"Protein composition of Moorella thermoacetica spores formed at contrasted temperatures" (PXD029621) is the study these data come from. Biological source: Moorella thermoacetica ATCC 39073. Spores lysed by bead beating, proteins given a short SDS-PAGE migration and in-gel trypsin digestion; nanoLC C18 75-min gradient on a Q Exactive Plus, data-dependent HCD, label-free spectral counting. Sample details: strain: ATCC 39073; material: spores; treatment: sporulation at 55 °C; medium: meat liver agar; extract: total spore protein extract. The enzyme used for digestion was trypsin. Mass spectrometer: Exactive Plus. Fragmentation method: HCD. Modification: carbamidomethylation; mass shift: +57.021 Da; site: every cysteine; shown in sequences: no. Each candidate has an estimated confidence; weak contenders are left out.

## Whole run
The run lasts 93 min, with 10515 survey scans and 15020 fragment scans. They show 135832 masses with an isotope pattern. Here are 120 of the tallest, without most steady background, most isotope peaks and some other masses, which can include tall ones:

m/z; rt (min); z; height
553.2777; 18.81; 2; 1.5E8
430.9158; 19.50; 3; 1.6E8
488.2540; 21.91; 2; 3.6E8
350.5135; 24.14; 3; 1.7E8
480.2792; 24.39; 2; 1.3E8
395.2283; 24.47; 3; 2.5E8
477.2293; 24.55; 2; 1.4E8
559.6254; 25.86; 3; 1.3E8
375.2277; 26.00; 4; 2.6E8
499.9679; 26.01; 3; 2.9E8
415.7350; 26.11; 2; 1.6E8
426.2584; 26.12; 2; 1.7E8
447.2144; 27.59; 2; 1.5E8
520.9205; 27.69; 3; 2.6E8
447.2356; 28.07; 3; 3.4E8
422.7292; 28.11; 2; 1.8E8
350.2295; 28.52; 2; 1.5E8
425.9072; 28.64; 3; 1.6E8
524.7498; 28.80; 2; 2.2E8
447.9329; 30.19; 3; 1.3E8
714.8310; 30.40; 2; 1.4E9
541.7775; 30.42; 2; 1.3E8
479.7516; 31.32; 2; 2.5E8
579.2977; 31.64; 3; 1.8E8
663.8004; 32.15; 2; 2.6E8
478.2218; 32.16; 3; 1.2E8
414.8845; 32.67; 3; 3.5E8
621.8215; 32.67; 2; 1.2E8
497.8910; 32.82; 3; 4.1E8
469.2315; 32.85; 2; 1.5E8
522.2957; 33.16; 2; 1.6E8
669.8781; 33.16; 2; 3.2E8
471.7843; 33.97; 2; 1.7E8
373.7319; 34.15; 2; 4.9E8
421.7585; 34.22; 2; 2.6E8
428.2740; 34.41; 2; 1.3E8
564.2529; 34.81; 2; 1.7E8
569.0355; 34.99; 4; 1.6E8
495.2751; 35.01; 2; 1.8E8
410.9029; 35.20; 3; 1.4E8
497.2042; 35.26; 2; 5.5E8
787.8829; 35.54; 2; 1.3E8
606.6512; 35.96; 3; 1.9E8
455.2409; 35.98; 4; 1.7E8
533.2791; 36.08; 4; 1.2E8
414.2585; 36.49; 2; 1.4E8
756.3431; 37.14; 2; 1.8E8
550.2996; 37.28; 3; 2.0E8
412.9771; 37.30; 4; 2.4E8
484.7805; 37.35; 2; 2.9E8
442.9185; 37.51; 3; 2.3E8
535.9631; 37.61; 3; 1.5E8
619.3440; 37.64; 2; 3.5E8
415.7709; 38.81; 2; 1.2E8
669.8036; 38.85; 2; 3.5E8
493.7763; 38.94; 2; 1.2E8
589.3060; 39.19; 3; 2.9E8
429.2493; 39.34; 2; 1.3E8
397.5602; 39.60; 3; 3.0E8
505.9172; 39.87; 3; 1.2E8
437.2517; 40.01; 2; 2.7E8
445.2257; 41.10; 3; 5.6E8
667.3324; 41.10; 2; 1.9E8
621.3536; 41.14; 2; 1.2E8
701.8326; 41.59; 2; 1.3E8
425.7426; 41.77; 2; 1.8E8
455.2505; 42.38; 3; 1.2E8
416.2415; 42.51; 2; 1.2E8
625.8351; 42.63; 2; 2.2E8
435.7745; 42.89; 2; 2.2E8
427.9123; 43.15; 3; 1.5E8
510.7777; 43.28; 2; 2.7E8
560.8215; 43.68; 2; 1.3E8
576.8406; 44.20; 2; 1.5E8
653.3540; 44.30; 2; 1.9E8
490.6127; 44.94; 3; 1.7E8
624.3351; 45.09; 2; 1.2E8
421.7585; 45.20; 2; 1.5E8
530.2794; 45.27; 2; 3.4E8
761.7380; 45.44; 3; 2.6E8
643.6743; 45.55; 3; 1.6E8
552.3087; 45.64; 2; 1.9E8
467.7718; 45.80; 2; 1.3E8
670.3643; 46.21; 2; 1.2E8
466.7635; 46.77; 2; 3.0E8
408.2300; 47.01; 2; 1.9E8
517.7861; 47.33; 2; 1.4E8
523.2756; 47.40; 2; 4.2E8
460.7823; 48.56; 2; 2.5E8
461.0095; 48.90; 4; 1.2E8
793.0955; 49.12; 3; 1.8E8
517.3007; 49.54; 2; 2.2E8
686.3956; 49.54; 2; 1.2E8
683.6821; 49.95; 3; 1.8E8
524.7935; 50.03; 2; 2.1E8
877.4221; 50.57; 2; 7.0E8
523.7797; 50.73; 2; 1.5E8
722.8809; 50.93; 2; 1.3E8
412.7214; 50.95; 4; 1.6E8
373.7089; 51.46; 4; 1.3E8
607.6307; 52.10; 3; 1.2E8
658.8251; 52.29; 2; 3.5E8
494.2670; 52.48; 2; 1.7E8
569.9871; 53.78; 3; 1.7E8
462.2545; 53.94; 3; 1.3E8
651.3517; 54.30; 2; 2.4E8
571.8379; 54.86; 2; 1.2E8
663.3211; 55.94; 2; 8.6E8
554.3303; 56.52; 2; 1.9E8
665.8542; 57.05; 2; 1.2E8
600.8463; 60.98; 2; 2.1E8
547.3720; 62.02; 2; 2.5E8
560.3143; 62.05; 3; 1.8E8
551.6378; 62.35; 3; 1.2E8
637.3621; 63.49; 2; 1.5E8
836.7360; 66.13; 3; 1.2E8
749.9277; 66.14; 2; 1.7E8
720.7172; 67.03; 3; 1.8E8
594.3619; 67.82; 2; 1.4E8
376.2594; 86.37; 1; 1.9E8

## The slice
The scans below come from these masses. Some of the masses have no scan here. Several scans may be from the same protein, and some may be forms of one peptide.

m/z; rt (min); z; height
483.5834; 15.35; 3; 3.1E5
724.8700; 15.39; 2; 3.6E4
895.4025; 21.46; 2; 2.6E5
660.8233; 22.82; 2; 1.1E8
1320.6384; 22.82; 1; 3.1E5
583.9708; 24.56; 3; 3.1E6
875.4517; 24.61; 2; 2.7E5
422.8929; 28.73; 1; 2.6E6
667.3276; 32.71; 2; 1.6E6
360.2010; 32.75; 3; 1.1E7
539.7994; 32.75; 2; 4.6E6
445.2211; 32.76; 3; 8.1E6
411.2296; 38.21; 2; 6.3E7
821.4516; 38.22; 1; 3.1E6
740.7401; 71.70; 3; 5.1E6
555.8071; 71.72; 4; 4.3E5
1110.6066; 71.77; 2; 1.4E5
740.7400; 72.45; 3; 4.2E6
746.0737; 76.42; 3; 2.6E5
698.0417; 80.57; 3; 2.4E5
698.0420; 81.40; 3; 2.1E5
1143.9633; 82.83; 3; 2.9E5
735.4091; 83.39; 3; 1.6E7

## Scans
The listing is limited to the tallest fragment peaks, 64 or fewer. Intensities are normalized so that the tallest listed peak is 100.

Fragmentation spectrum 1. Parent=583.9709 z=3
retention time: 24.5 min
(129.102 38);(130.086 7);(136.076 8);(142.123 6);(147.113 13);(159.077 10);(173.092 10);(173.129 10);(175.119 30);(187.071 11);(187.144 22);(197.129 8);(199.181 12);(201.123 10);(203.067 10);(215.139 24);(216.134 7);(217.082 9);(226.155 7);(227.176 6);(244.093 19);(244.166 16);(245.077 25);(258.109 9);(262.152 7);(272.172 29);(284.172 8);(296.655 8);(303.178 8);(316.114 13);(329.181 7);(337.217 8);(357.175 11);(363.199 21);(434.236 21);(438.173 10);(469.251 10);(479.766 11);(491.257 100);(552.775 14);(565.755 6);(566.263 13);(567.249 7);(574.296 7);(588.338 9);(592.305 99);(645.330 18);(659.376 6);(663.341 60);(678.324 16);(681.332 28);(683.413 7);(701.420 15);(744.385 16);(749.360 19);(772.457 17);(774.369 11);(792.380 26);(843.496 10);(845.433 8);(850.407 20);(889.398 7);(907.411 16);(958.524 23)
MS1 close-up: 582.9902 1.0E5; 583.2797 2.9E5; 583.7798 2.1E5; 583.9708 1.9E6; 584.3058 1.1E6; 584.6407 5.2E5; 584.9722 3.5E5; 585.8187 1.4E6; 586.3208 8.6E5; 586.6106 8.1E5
Annotated peaks: y1 (175.119) | y2 (262.152) | y3 (363.199) | y4 (434.236) | y5 (491.257) | y6 (592.305) | y6^2+ (296.655) | y7 (663.341) | y8 (792.380) | y9 (907.411) | b2 (215.139) | b6 (588.338) | b7 (701.420) | b8 (772.457) | b9 (843.496) | b10 (958.524) | b10^2+ (479.766) | y6-H2O (574.296) | y7-H2O (645.330) | y8-H2O (774.369) | y9-H2O (889.398) | b2-H2O (197.129) | b7-H2O (683.413) | a2 (187.144) | internal GT (159.077) | internal AT (173.092) | internal AD (187.071) | internal SK (216.134) | internal DE-CO (217.082) | internal DE (245.077) | internal AAD (258.109) | internal ADE (316.114)
Potential peptides:
1. LTSKGTIAADEATGATSR 99%
From: Sulfide dehydrogenase (Flavoprotein) subunit SudA (Moth_1517, Q2RIB3)

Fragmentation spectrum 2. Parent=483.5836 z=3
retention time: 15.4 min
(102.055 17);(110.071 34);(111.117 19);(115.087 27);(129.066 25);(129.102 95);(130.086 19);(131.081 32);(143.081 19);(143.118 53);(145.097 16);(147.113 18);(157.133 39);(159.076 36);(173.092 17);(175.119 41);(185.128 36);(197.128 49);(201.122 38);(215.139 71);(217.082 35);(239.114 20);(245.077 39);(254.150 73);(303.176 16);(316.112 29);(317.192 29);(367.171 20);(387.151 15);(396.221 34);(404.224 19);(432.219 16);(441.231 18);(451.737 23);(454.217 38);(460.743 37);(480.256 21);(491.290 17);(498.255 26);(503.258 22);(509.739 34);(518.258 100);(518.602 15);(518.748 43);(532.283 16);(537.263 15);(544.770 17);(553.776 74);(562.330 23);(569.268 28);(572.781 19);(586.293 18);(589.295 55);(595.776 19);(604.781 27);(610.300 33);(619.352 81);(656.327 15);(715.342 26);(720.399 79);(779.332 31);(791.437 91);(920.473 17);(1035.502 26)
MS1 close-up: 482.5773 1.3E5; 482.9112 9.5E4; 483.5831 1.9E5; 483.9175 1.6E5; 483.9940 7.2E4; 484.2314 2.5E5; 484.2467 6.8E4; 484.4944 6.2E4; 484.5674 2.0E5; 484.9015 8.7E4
Annotated peaks: y1 (147.113) | y4 (491.290) | y5 (562.330) | y6 (619.352) | y7 (720.399) | y8 (791.437) | y8^2+ (396.221) | y9 (920.473) | y9^2+ (460.743) | y10 (1035.502) | y10^2+ (518.258) | y11^2+ (553.776) | y12^2+ (589.295) | b2 (159.076) | y1-H2O (129.102) | y1-NH3 (130.086) | y9-H2O^2+ (451.737) | y10-NH3^2+ (509.739) | y11-H2O^2+ (544.770) | b3-H2O (254.150) | a2 (131.081) | internal AA-CO (115.087) | internal GA (129.066) | internal AA (143.081) | internal AT-CO (145.097) | internal IA-CO (157.133) | internal AT (173.092) | internal IA (185.128) | internal TI-H2O (197.128) | internal TI (215.139) | internal DE-CO (217.082) | internal DE (245.077) | internal ADE (316.112) | internal AADE (387.151) | imm E (102.055)
Potential peptides:
1. GTIAADEATGATSRK 99%
From: Sulfide dehydrogenase (Flavoprotein) subunit SudA (Moth_1517, Q2RIB3)
Probable co-eluting peptide: EIATEKEM(ox)ADAAR, 3+, precursor 484.23. Ions: y1 (175.119) | y3 (317.192) | y4 (432.219) | y5 (503.258) | y7 (779.332)

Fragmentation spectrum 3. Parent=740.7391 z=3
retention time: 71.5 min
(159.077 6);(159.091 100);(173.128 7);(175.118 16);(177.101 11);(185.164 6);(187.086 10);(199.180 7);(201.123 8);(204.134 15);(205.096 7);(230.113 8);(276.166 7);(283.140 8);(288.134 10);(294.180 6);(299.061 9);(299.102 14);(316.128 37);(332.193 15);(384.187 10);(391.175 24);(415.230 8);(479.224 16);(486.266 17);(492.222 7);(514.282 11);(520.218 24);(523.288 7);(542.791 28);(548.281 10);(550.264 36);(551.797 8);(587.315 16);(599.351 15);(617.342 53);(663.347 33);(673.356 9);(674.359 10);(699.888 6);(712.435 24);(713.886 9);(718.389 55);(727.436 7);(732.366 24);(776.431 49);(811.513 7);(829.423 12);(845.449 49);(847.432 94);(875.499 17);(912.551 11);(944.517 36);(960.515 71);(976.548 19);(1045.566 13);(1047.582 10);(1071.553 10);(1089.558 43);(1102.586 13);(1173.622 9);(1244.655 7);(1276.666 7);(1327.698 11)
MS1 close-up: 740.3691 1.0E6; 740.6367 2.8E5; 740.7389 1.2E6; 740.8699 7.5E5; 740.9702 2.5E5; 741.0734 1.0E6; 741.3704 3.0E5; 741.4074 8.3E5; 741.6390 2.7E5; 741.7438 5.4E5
Annotated peaks: y2 (204.134) | y4 (332.193) | y5 (479.224) | y6 (550.264) | y7 (663.347) | y8 (776.431) | y9 (875.499) | y10 (976.548) | y11 (1047.582) | b7 (617.342) | b8 (732.366) | b9 (845.449) | b10 (944.517) | b11 (1045.566) | b11^2+ (523.288) | b12 (1102.586) | b12^2+ (551.797) | b13 (1173.622) | b13^2+ (587.315) | b14 (1244.655) | b15^2+ (673.356) | y7-CH4SO (599.351) | y8-CH4SO (712.435) | y10-CH4SO (912.551) | b4-NH3 (415.230) | b5-NH3 (486.266) | b11-H2O^2+ (514.282) | b12-H2O^2+ (542.791) | b15-H2O (1327.698) | b16-H2O^2+ (713.886) | internal TG (159.077) | internal VT-CO (173.128) | internal VT (201.123) | internal TGA (230.113)
Potential peptides:
1. KGVFAGGDIVTGAATVILAM(ox)GAGK 99%
From: Sulfide dehydrogenase (Flavoprotein) subunit SudA (Moth_1517, Q2RIB3)

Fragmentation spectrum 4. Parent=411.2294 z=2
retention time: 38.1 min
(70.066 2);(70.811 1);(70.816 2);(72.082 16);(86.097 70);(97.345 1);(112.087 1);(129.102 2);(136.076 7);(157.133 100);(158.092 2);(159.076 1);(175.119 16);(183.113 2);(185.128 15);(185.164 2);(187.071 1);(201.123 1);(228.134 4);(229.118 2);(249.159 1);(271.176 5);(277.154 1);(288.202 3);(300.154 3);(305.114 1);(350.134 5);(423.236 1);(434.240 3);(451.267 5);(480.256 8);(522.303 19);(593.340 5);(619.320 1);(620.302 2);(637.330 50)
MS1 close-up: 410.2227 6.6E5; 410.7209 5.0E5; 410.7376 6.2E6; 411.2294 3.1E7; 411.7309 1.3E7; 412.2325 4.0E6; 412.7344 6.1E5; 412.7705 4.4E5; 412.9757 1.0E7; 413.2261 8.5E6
Annotated peaks: y1 (175.119) | y2 (288.202) | y3 (451.267) | y4 (522.303) | y5 (637.330) | b2 (185.128) | b3 (300.154) | y1-NH3 (158.092) | y2-NH3 (271.176) | y3-NH3 (434.240) | y5-H2O (619.320) | y5-NH3 (620.302) | a2 (157.133) | internal DA-CO (159.076) | internal DA (187.071) | internal ID-CO (201.123) | internal ID (229.118) | internal YL-CO (249.159) | internal YL (277.154) | internal DAY (350.134) | imm L/I (86.097) | imm R-NH3 (112.087) | imm Y (136.076)
Potential peptides:
1. AIDAYLR 99%
From: Sulfide dehydrogenase (Flavoprotein) subunit SudA (Moth_1517, Q2RIB3)

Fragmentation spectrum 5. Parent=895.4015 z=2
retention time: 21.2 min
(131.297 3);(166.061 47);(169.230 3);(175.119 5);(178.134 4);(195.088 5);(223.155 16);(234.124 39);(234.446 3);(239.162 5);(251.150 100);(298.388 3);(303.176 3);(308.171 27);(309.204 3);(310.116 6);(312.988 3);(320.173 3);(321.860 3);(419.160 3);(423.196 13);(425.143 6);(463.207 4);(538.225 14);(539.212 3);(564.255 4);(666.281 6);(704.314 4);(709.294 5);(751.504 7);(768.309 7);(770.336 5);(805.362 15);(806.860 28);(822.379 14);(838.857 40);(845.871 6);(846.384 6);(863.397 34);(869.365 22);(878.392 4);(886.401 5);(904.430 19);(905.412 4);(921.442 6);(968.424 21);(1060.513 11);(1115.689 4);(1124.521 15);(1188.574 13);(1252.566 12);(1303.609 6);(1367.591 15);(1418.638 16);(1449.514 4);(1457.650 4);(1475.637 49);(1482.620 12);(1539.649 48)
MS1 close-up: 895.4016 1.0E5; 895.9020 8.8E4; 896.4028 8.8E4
Annotated peaks: y1 (175.119) | y2 (303.176) | y3 (463.207) | y4 (564.255) | y6 (768.309) | y7 (869.365) | y8 (968.424) | y10 (1124.521) | y11 (1252.566) | y12 (1367.591) | y13 (1482.620) | y14 (1539.649) | y14^2+ (770.336) | y15^2+ (838.857) | b2 (251.150) | b3 (308.171) | b4 (423.196) | b5 (538.225) | b6 (666.281) | b8 (822.379) | b9 (921.442) | y6-CH4SO (704.314) | y7-CH4SO (805.362) | y10-CH4SO (1060.513) | y11-CH4SO (1188.574) | y12-CH4SO (1303.609) | y13-CH4SO (1418.638) | y15-CH4SO^2+ (806.860) | b9-NH3 (904.430) | a2 (223.155) | parent-CH4SO^2+ (863.397) | parent-H2O^2+ (886.401) | internal HG (195.088) | internal HGN(deam) (310.116) | internal HGN(deam)D (425.143)
Potential peptides:
1. IHGN(deam)DQGVVTGM(ox)TCQR 99%
From: Sulfide dehydrogenase (Flavoprotein) subunit SudA (Moth_1517, Q2RIB3)

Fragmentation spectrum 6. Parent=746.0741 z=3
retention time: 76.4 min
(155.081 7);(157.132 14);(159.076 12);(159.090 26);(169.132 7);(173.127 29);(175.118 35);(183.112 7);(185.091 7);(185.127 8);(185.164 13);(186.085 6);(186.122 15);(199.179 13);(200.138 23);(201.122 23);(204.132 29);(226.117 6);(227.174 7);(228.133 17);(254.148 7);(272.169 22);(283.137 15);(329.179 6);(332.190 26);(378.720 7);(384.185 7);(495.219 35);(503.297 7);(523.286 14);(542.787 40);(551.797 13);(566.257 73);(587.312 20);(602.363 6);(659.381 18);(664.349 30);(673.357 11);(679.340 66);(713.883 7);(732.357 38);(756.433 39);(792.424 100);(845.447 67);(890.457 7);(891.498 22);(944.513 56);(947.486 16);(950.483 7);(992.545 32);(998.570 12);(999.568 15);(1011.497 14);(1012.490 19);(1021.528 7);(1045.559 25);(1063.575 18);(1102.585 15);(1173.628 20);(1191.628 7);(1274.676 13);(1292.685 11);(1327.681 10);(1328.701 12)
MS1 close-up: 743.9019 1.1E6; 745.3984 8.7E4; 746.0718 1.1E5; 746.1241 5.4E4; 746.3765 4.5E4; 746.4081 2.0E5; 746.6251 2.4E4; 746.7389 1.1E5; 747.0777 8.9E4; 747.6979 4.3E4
Compared with scan 3, the neutral mass is about 16.01 Da heavier. The peaks in common include scan 3's b11^2+, b12, b12^2+, b13, b13^2+, b15^2+, y2 and y4. Moved by the same mass: scan 3's y5 to 495.219, y6 to 566.257, y7 to 679.340, y8 to 792.424, y9 to 891.498.
Annotated peaks: y2 (204.132) | y4 (332.190) | y5 (495.219) | y6 (566.257) | y7 (679.340) | y8 (792.424) | y9 (891.498) | y10 (992.545) | y11 (1063.575) | y13 (1191.628) | y14 (1292.685) | b2 (186.122) | b5 (503.297) | b8 (732.357) | b9 (845.447) | b10 (944.513) | b11 (1045.559) | b11^2+ (523.286) | b12 (1102.585) | b12^2+ (551.797) | b13 (1173.628) | b13^2+ (587.312) | b15^2+ (673.357) | y14-H2O (1274.676) | b12-H2O^2+ (542.787) | b15-H2O (1327.681) | b15-H2O^2+ (664.349) | b16-H2O^2+ (713.883) | internal LA-CO (157.132) | internal TG (159.076) | internal VT-CO (173.127) | internal VT-H2O (183.112) | internal LA (185.127) | internal AGG (186.085) | internal IL-CO (199.179) | internal VT (201.122) | internal IL (227.174) | internal VTGA (329.179)
Potential peptides:
1. KGVFAGGDIVTGAATVILAM(diox)GAGK 90%
From: Sulfide dehydrogenase (Flavoprotein) subunit SudA (Moth_1517, Q2RIB3)

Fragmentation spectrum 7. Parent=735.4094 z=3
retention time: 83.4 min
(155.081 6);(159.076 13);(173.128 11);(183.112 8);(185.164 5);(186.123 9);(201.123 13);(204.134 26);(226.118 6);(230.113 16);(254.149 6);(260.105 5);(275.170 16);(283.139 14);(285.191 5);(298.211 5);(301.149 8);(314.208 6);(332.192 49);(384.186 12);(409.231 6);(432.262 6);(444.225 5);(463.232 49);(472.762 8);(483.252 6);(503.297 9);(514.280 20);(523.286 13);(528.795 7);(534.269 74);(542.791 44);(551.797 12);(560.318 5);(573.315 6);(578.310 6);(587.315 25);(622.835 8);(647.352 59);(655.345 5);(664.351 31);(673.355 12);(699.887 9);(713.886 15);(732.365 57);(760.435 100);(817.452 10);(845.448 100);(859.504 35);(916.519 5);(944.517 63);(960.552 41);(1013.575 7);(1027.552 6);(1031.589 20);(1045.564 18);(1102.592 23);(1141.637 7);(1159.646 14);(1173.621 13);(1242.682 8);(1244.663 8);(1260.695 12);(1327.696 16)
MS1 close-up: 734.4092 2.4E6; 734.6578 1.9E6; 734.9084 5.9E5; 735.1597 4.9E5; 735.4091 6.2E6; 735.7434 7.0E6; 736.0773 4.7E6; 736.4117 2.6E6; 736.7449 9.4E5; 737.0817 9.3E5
Against scan 3, the neutral mass is about 15.99 Da lighter. Recurring here: scan 3's b12, b12^2+, b13, b13^2+, b14, b15^2+, y2 and y4. Moved by the same mass: scan 3's y5 to 463.232, y6 to 534.269, y7 to 647.352, y8 to 760.435, y9 to 859.504.
Annotated peaks: y2 (204.134) | y3 (275.170) | y4 (332.192) | y5 (463.232) | y6 (534.269) | y7 (647.352) | y8 (760.435) | y9 (859.504) | y10 (960.552) | y11 (1031.589) | y13 (1159.646) | y14 (1260.695) | b2 (186.123) | b3 (285.191) | b4 (432.262) | b5 (503.297) | b6 (560.318) | b8 (732.365) | b9 (845.448) | b10 (944.517) | b10^2+ (472.762) | b11 (1045.564) | b11^2+ (523.286) | b12 (1102.592) | b12^2+ (551.797) | b13 (1173.621) | b13^2+ (587.315) | b14 (1244.663) | b14^2+ (622.835) | b15^2+ (673.355) | y11-H2O (1013.575) | y13-H2O (1141.637) | y14-H2O (1242.682) | b11-H2O (1027.552) | b11-H2O^2+ (514.280) | b12-H2O^2+ (542.791) | b13-H2O^2+ (578.310) | b15-H2O (1327.696) | b15-H2O^2+ (664.351) | b16-H2O^2+ (713.886) | a9 (817.452) | a10 (916.519) | internal TG (159.076) | internal VT-CO (173.128) | internal VT-H2O (183.112) | internal VT (201.123) | internal TGA (230.113) | internal AMG (260.105) | internal ILA (298.211) | internal TGAA (301.149) | internal IVT (314.208)
Potential peptides:
1. KGVFAGGDIVTGAATVILAMGAGK 99%
From: Sulfide dehydrogenase (Flavoprotein) subunit SudA (Moth_1517, Q2RIB3)

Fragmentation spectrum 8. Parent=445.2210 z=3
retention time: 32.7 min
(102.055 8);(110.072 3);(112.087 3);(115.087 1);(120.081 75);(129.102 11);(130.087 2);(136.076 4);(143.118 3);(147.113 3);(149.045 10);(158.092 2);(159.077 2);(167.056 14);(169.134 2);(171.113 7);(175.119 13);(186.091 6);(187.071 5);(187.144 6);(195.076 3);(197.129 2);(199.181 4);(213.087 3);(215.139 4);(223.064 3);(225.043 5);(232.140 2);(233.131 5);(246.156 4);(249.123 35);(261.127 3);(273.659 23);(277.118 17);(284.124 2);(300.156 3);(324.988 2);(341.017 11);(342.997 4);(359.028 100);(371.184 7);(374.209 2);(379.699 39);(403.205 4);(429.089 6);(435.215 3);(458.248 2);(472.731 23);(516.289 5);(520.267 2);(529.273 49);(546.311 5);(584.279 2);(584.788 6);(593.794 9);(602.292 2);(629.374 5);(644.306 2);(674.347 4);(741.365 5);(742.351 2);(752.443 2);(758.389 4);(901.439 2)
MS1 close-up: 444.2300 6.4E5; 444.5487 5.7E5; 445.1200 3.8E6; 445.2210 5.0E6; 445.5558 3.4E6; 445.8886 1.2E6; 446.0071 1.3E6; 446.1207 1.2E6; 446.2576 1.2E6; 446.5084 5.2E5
Annotated peaks: y1 (175.119) | y5 (546.311) | y5^2+ (273.659) | y7 (758.389) | y7^2+ (379.699) | y9^2+ (472.731) | y10^2+ (529.273) | y11^2+ (593.794) | b2 (277.118) | y1-NH3 (158.092) | y4-NH3 (458.248) | y6-NH3 (644.306) | y7-NH3 (741.365) | y7-NH3^2+ (371.184) | y8-H2O^2+ (435.215) | y10-H2O^2+ (520.267) | y11-H2O^2+ (584.788) | a2 (249.123) | internal LG-CO (143.118) | internal AS (159.077) | internal LG (171.113) | internal GE (187.071) | internal PD (213.087) | internal GEP (284.124) | internal ELG (300.156) | internal PDASGR (584.279) | imm E (102.055) | imm R-NH3 (112.087) | imm F (120.081)
Potential peptides:
1. FELGEPDASGRR 99%
From: Sulfide dehydrogenase (Flavoprotein) subunit SudA (Moth_1517, Q2RIB3)

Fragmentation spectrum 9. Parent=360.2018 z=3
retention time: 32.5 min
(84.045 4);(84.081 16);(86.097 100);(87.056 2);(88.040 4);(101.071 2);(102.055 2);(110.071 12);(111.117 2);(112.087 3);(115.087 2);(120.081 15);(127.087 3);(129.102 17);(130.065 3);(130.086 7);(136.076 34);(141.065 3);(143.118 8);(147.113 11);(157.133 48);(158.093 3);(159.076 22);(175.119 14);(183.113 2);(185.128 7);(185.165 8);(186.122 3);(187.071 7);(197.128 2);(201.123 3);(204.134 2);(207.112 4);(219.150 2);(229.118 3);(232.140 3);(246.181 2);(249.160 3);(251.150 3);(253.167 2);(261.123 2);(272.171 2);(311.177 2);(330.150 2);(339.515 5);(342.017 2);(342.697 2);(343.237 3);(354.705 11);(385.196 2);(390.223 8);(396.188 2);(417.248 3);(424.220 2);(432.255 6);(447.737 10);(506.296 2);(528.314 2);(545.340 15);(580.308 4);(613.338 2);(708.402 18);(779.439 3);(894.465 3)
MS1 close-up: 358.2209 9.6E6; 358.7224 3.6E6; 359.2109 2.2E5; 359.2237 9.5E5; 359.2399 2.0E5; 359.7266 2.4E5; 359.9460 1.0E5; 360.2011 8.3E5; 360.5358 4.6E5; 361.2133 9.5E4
Relative to scan 4, this peptide measures about 257.14 Da heavier. Recurring here: that scan's b2. Moved by the same mass: that scan's y1 to 432.255 (y3 here), y2 to 545.340 (y4 here), y3 to 708.402 (y5 here), y4 to 779.439 (y6 here), y5 to 894.465 (y7 here).
Annotated peaks: y1 (147.113) | y3 (432.255) | y4 (545.340) | y5 (708.402) | y5^2+ (354.705) | y6 (779.439) | y6^2+ (390.223) | y7 (894.465) | y7^2+ (447.737) | b2 (185.128) | y1-H2O (129.102) | y1-NH3 (130.086) | y4-NH3 (528.314) | a2 (157.133) | internal DA-CO (159.076) | internal DA (187.071) | internal ID-CO (201.123) | internal ID (229.118) | imm E-H2O (84.045) | imm K-NH3 (84.081) | imm L/I (86.097) | imm D (88.040) | imm E (102.055) | imm R-NH3 (112.087) | imm Y (136.076)
Potential peptides:
1. AIDAYLREK 99%
From: Sulfide dehydrogenase (Flavoprotein) subunit SudA (Moth_1517, Q2RIB3)

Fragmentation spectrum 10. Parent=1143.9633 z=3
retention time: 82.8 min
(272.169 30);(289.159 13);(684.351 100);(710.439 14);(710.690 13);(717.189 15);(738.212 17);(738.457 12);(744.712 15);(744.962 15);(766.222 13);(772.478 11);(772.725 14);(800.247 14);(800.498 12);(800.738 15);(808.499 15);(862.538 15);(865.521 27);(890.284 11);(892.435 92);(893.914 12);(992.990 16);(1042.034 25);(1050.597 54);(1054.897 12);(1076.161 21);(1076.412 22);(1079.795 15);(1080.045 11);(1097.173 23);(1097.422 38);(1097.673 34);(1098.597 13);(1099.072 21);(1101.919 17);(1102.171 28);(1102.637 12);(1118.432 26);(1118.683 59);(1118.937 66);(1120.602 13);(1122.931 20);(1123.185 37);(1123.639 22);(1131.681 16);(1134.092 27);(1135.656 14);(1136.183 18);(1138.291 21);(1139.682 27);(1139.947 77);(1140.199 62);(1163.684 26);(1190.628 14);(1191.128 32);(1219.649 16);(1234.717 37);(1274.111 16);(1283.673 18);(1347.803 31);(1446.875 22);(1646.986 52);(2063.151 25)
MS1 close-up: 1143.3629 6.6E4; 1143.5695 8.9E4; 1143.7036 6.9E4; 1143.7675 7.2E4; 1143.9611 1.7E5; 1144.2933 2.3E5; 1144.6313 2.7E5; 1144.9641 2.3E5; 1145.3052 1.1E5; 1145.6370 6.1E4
Annotated peaks: y7 (808.499) | y8 (865.521) | y10 (1050.597) | y11 (1163.684) | y12 (1234.717) | y13 (1347.803) | y14 (1446.875) | y16 (1646.986) | y20 (2063.151) | b12^2+ (684.351) | b16^2+ (892.435) | b19^2+ (1042.034) | b21^2+ (1134.092) | b22^2+ (1190.628) | parent-NH3^3+ (1138.291) | b22^2+ M+1 (1191.128)
Potential peptides:
1. RRPVPIPGSEYDMAVDTVVIAIGQGPNPLVLR 90%
From: Sulfide dehydrogenase (Flavoprotein) subunit SudA (Moth_1517, Q2RIB3)

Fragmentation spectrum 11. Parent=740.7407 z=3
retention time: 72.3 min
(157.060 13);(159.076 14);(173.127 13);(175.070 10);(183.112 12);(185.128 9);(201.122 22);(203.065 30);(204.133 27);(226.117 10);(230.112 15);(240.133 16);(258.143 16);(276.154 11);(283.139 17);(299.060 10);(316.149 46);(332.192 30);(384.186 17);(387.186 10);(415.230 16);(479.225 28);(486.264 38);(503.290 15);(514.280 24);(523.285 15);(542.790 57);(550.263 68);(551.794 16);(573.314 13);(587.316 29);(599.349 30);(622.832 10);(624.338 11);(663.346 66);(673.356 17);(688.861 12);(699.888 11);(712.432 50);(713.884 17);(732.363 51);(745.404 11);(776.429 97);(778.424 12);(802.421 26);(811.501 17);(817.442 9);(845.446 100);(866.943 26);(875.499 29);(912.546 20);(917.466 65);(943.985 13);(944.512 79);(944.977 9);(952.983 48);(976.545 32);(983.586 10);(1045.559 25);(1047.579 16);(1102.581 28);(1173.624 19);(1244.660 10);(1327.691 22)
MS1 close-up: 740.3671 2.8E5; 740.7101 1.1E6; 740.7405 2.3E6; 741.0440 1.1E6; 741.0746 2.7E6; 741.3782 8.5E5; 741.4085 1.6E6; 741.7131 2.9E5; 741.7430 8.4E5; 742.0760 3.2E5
The same precursor as scan 3. Recurring here: scan 3's y4, y5, y6, y7, y8, y9, y10 and y11.
Annotated peaks: y2 (204.133) | y4 (332.192) | y5 (479.225) | y6 (550.263) | y7 (663.346) | y8 (776.429) | y9 (875.499) | y10 (976.545) | y11 (1047.579) | b5 (503.290) | b8 (732.363) | b9 (845.446) | b10 (944.512) | b11 (1045.559) | b11^2+ (523.285) | b12 (1102.581) | b12^2+ (551.794) | b13 (1173.624) | b13^2+ (587.316) | b14 (1244.660) | b14^2+ (622.832) | b15^2+ (673.356) | y3-NH3 (258.143) | y7-CH4SO (599.349) | y8-CH4SO (712.432) | y9-CH4SO (811.501) | y10-CH4SO (912.546) | y11-CH4SO (983.586) | b4-NH3 (415.230) | b5-NH3 (486.264) | b11-H2O^2+ (514.280) | b12-H2O^2+ (542.790) | b15-H2O (1327.691) | b16-H2O^2+ (713.884) | internal TG (159.076) | internal VT-CO (173.127) | internal VT-H2O (183.112) | internal LA (185.128) | internal VT (201.122) | internal TGA (230.112)
Potential peptides:
1. KGVFAGGDIVTGAATVILAM(ox)GAGK 99%
From: Sulfide dehydrogenase (Flavoprotein) subunit SudA (Moth_1517, Q2RIB3)

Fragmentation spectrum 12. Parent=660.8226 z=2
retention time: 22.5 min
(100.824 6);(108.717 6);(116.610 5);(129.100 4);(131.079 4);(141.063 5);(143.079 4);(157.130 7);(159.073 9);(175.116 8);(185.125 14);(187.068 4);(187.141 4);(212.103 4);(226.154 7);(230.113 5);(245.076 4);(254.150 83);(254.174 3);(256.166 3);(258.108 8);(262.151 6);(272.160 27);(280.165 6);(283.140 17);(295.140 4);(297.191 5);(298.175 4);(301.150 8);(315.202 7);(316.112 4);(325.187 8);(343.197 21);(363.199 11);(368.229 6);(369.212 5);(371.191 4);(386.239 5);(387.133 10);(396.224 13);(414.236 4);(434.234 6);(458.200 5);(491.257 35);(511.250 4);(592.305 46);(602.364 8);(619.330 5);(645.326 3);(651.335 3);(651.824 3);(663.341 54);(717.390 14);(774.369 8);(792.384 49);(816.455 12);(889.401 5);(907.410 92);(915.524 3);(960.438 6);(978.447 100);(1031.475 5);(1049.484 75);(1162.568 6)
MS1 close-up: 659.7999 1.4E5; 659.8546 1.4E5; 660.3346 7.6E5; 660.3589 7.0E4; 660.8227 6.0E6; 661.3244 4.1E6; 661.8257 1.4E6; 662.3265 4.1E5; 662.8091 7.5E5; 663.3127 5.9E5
Against scan 2, this peptide measures about 128.10 Da lighter. Shifted by that mass: scan 2's y4 to 363.199 (y3 here), y5 to 434.234 (y4 here), y6 to 491.257 (y5 here), y7 to 592.305 (y6 here), y8 to 663.341 (y7 here).
Annotated peaks: y2 (262.151) | y3 (363.199) | y4 (434.234) | y5 (491.257) | y6 (592.305) | y7 (663.341) | y8 (792.384) | y9 (907.410) | y10 (978.447) | y11 (1049.484) | y12 (1162.568) | b3 (272.160) | b4 (343.197) | b5 (414.236) | y7-H2O (645.326) | y8-H2O (774.369) | y9-H2O (889.401) | y10-H2O (960.438) | y11-H2O (1031.475) | b3-H2O (254.150) | b4-H2O (325.187) | b5-H2O (396.224) | b6-H2O (511.250) | a4 (315.202) | a5 (386.239) | internal ATG-H2O (212.103) | internal ATG (230.113) | internal DE (245.076) | internal IAA (256.166) | internal AAD (258.108) | internal ATGA (301.150) | internal ADE (316.112) | internal IAAD (371.191)
Potential peptides:
1. GTIAADEATGATSR 99%
From: Sulfide dehydrogenase (Flavoprotein) subunit SudA (Moth_1517, Q2RIB3)

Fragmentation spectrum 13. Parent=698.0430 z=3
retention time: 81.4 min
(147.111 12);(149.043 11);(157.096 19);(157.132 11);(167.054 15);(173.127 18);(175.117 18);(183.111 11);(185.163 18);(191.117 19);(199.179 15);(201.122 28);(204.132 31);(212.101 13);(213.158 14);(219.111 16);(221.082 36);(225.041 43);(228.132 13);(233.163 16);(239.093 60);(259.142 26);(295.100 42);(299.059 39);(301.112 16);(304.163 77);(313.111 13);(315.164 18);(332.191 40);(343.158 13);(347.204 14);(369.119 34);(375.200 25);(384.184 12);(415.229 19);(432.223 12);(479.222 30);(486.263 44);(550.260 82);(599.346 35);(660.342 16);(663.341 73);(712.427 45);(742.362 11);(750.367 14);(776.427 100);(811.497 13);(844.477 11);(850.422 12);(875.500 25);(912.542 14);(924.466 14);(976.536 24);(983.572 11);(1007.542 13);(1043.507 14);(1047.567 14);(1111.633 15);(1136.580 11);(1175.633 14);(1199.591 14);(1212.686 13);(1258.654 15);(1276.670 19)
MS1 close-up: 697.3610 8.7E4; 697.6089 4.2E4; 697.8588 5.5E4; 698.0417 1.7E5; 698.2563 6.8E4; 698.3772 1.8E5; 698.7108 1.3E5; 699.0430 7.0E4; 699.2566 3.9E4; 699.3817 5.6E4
Relative to scan 3, this peptide measures about 128.09 Da lighter. The peaks in common include scan 3's y4, y5, y6, y7, y8, y9, y10 and y11.
Annotated peaks: y1 (147.111) | y2 (204.132) | y4 (332.191) | y5 (479.222) | y6 (550.260) | y7 (663.341) | y8 (776.427) | y9 (875.500) | y10 (976.536) | y11 (1047.567) | y13 (1175.633) | y14 (1276.670) | b2 (157.096) | b3 (304.163) | b4 (375.200) | b5 (432.223) | y4-NH3 (315.164) | y5-CH4SO (415.229) | y6-CH4SO (486.263) | y7-CH4SO (599.346) | y8-CH4SO (712.427) | y9-CH4SO (811.497) | y10-CH4SO (912.542) | y11-CH4SO (983.572) | y13-CH4SO (1111.633) | y14-CH4SO (1212.686) | y14-H2O (1258.654) | b14-H2O (1199.591) | a4 (347.204) | internal VT-CO (173.127) | internal VT-H2O (183.111) | internal IV-CO (185.163) | internal FA-CO (191.117) | internal VT (201.122) | internal IV (213.158) | internal FA (219.111) | internal AGGD (301.112) | internal GGDI (343.158)
Potential peptides:
1. GVFAGGDIVTGAATVILAM(ox)GAGK 99%
From: Sulfide dehydrogenase (Flavoprotein) subunit SudA (Moth_1517, Q2RIB3)

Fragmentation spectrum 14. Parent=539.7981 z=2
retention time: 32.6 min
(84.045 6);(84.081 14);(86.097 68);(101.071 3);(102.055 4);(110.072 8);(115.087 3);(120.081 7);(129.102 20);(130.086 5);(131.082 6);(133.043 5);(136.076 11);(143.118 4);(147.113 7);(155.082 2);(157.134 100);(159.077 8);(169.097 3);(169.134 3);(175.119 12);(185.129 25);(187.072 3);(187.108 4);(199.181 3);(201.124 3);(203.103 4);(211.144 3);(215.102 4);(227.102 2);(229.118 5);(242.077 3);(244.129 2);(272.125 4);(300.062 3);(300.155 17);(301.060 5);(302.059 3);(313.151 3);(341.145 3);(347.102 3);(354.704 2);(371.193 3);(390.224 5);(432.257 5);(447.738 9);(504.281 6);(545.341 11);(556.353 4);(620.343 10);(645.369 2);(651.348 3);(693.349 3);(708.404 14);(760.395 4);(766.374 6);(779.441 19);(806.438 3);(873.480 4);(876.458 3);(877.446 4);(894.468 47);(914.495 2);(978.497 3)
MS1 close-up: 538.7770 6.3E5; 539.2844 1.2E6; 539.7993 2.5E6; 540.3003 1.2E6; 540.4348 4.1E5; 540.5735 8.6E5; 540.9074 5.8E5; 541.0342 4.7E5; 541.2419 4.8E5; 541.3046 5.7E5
The same neutral mass as scan 9, in a different charge state and at about the same time. Recurring here: scan 9's y3, y4, y5, y5^2+, y6, y6^2+, y7 and y7^2+.
Annotated peaks: y1 (147.113) | y3 (432.257) | y4 (545.341) | y5 (708.404) | y5^2+ (354.704) | y6 (779.441) | y6^2+ (390.224) | y7 (894.468) | y7^2+ (447.738) | y8^2+ (504.281) | b2 (185.129) | b3 (300.155) | b4 (371.193) | y1-H2O (129.102) | y1-NH3 (130.086) | y7-H2O (876.458) | y7-NH3 (877.446) | a2 (157.134) | internal DA-CO (159.077) | internal DA (187.072) | internal ID-CO (201.124) | internal ID (229.118) | imm E-H2O (84.045) | imm K-NH3 (84.081) | imm L/I (86.097) | imm E (102.055) | imm Y (136.076)
Potential peptides:
1. AIDAYLREK 99%
From: Sulfide dehydrogenase (Flavoprotein) subunit SudA (Moth_1517, Q2RIB3)

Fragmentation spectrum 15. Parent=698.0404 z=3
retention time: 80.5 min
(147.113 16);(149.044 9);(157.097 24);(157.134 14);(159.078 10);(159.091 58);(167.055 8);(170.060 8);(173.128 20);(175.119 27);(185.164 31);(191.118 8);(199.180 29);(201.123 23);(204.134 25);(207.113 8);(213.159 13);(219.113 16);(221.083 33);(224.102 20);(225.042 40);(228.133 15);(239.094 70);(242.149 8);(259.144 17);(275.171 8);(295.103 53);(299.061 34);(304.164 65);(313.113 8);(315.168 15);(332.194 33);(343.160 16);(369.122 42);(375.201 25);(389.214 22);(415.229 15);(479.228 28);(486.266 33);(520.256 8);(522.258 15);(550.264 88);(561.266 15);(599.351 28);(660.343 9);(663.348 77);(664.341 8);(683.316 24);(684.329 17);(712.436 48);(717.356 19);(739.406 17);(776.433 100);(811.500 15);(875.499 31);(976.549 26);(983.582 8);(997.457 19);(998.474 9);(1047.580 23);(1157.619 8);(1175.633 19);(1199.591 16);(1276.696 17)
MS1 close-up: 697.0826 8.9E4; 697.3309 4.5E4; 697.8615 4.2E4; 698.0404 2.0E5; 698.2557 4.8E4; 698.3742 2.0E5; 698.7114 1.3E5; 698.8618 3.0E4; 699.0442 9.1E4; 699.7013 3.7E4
Same precursor as scan 13. Recurring here: scan 13's y6, y7, y8, y9, y10, y11, y13 and y14.
Annotated peaks: y1 (147.113) | y2 (204.134) | y3 (275.171) | y4 (332.194) | y5 (479.228) | y6 (550.264) | y7 (663.348) | y8 (776.433) | y9 (875.499) | y10 (976.549) | y11 (1047.580) | y13 (1175.633) | y14 (1276.696) | b2 (157.097) | b3 (304.164) | b4 (375.201) | b8 (717.356) | y4-NH3 (315.168) | y5-CH4SO (415.229) | y6-CH4SO (486.266) | y7-CH4SO (599.351) | y8-CH4SO (712.436) | y9-CH4SO (811.500) | y11-CH4SO (983.582) | y13-H2O (1157.619) | b14-H2O (1199.591) | internal TG (159.078) | internal VT-CO (173.128) | internal IV-CO (185.164) | internal FA-CO (191.118) | internal VT (201.123) | internal IV (213.159) | internal FA (219.113) | internal GGDI (343.160)
Potential peptides:
1. GVFAGGDIVTGAATVILAM(ox)GAGK 99%
From: Sulfide dehydrogenase (Flavoprotein) subunit SudA (Moth_1517, Q2RIB3)

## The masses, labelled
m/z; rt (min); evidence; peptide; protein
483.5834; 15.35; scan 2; GTIAADEATGATSRK; Sulfide dehydrogenase (Flavoprotein) subunit SudA (Q2RIB3)
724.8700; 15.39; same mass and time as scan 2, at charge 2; GTIAADEATGATSRK; Sulfide dehydrogenase (Flavoprotein) subunit SudA (Q2RIB3)
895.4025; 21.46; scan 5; IHGN(deam)DQGVVTGM(ox)TCQR; Sulfide dehydrogenase (Flavoprotein) subunit SudA (Q2RIB3)
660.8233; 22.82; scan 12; GTIAADEATGATSR; Sulfide dehydrogenase (Flavoprotein) subunit SudA (Q2RIB3)
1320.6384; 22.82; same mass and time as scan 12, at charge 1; GTIAADEATGATSR; Sulfide dehydrogenase (Flavoprotein) subunit SudA (Q2RIB3)
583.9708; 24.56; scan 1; LTSKGTIAADEATGATSR; Sulfide dehydrogenase (Flavoprotein) subunit SudA (Q2RIB3)
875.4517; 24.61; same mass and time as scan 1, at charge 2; LTSKGTIAADEATGATSR; Sulfide dehydrogenase (Flavoprotein) subunit SudA (Q2RIB3)
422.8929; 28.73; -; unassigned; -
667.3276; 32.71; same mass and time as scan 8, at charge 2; FELGEPDASGRR; Sulfide dehydrogenase (Flavoprotein) subunit SudA (Q2RIB3)
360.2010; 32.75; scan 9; AIDAYLREK; Sulfide dehydrogenase (Flavoprotein) subunit SudA (Q2RIB3)
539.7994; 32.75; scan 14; AIDAYLREK; Sulfide dehydrogenase (Flavoprotein) subunit SudA (Q2RIB3)
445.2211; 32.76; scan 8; FELGEPDASGRR; Sulfide dehydrogenase (Flavoprotein) subunit SudA (Q2RIB3)
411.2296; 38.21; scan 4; AIDAYLR; Sulfide dehydrogenase (Flavoprotein) subunit SudA (Q2RIB3)
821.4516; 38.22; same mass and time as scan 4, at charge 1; AIDAYLR; Sulfide dehydrogenase (Flavoprotein) subunit SudA (Q2RIB3)
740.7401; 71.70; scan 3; KGVFAGGDIVTGAATVILAM(ox)GAGK; Sulfide dehydrogenase (Flavoprotein) subunit SudA (Q2RIB3)
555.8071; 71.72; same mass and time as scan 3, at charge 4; KGVFAGGDIVTGAATVILAM(ox)GAGK; Sulfide dehydrogenase (Flavoprotein) subunit SudA (Q2RIB3)
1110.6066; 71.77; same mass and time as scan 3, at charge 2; KGVFAGGDIVTGAATVILAM(ox)GAGK; Sulfide dehydrogenase (Flavoprotein) subunit SudA (Q2RIB3)
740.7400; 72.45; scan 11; KGVFAGGDIVTGAATVILAM(ox)GAGK; Sulfide dehydrogenase (Flavoprotein) subunit SudA (Q2RIB3)
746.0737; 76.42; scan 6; KGVFAGGDIVTGAATVILAM(diox)GAGK; Sulfide dehydrogenase (Flavoprotein) subunit SudA (Q2RIB3)
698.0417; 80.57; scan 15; GVFAGGDIVTGAATVILAM(ox)GAGK; Sulfide dehydrogenase (Flavoprotein) subunit SudA (Q2RIB3)
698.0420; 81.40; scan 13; GVFAGGDIVTGAATVILAM(ox)GAGK; Sulfide dehydrogenase (Flavoprotein) subunit SudA (Q2RIB3)
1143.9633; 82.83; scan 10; RRPVPIPGSEYDMAVDTVVIAIGQGPNPLVLR; Sulfide dehydrogenase (Flavoprotein) subunit SudA (Q2RIB3)
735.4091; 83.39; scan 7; KGVFAGGDIVTGAATVILAMGAGK; Sulfide dehydrogenase (Flavoprotein) subunit SudA (Q2RIB3)

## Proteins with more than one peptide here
- Scans 1, 2, 3, 4, 5, 6, 7, 8, 9, 10, 11, 12, 13, 14 and 15: 10 peptides of Sulfide dehydrogenase (Flavoprotein) subunit SudA (Moth_1517, Q2RIB3). These scans cover residues 344-402, 409-450 and 455-463 of its 463 residues.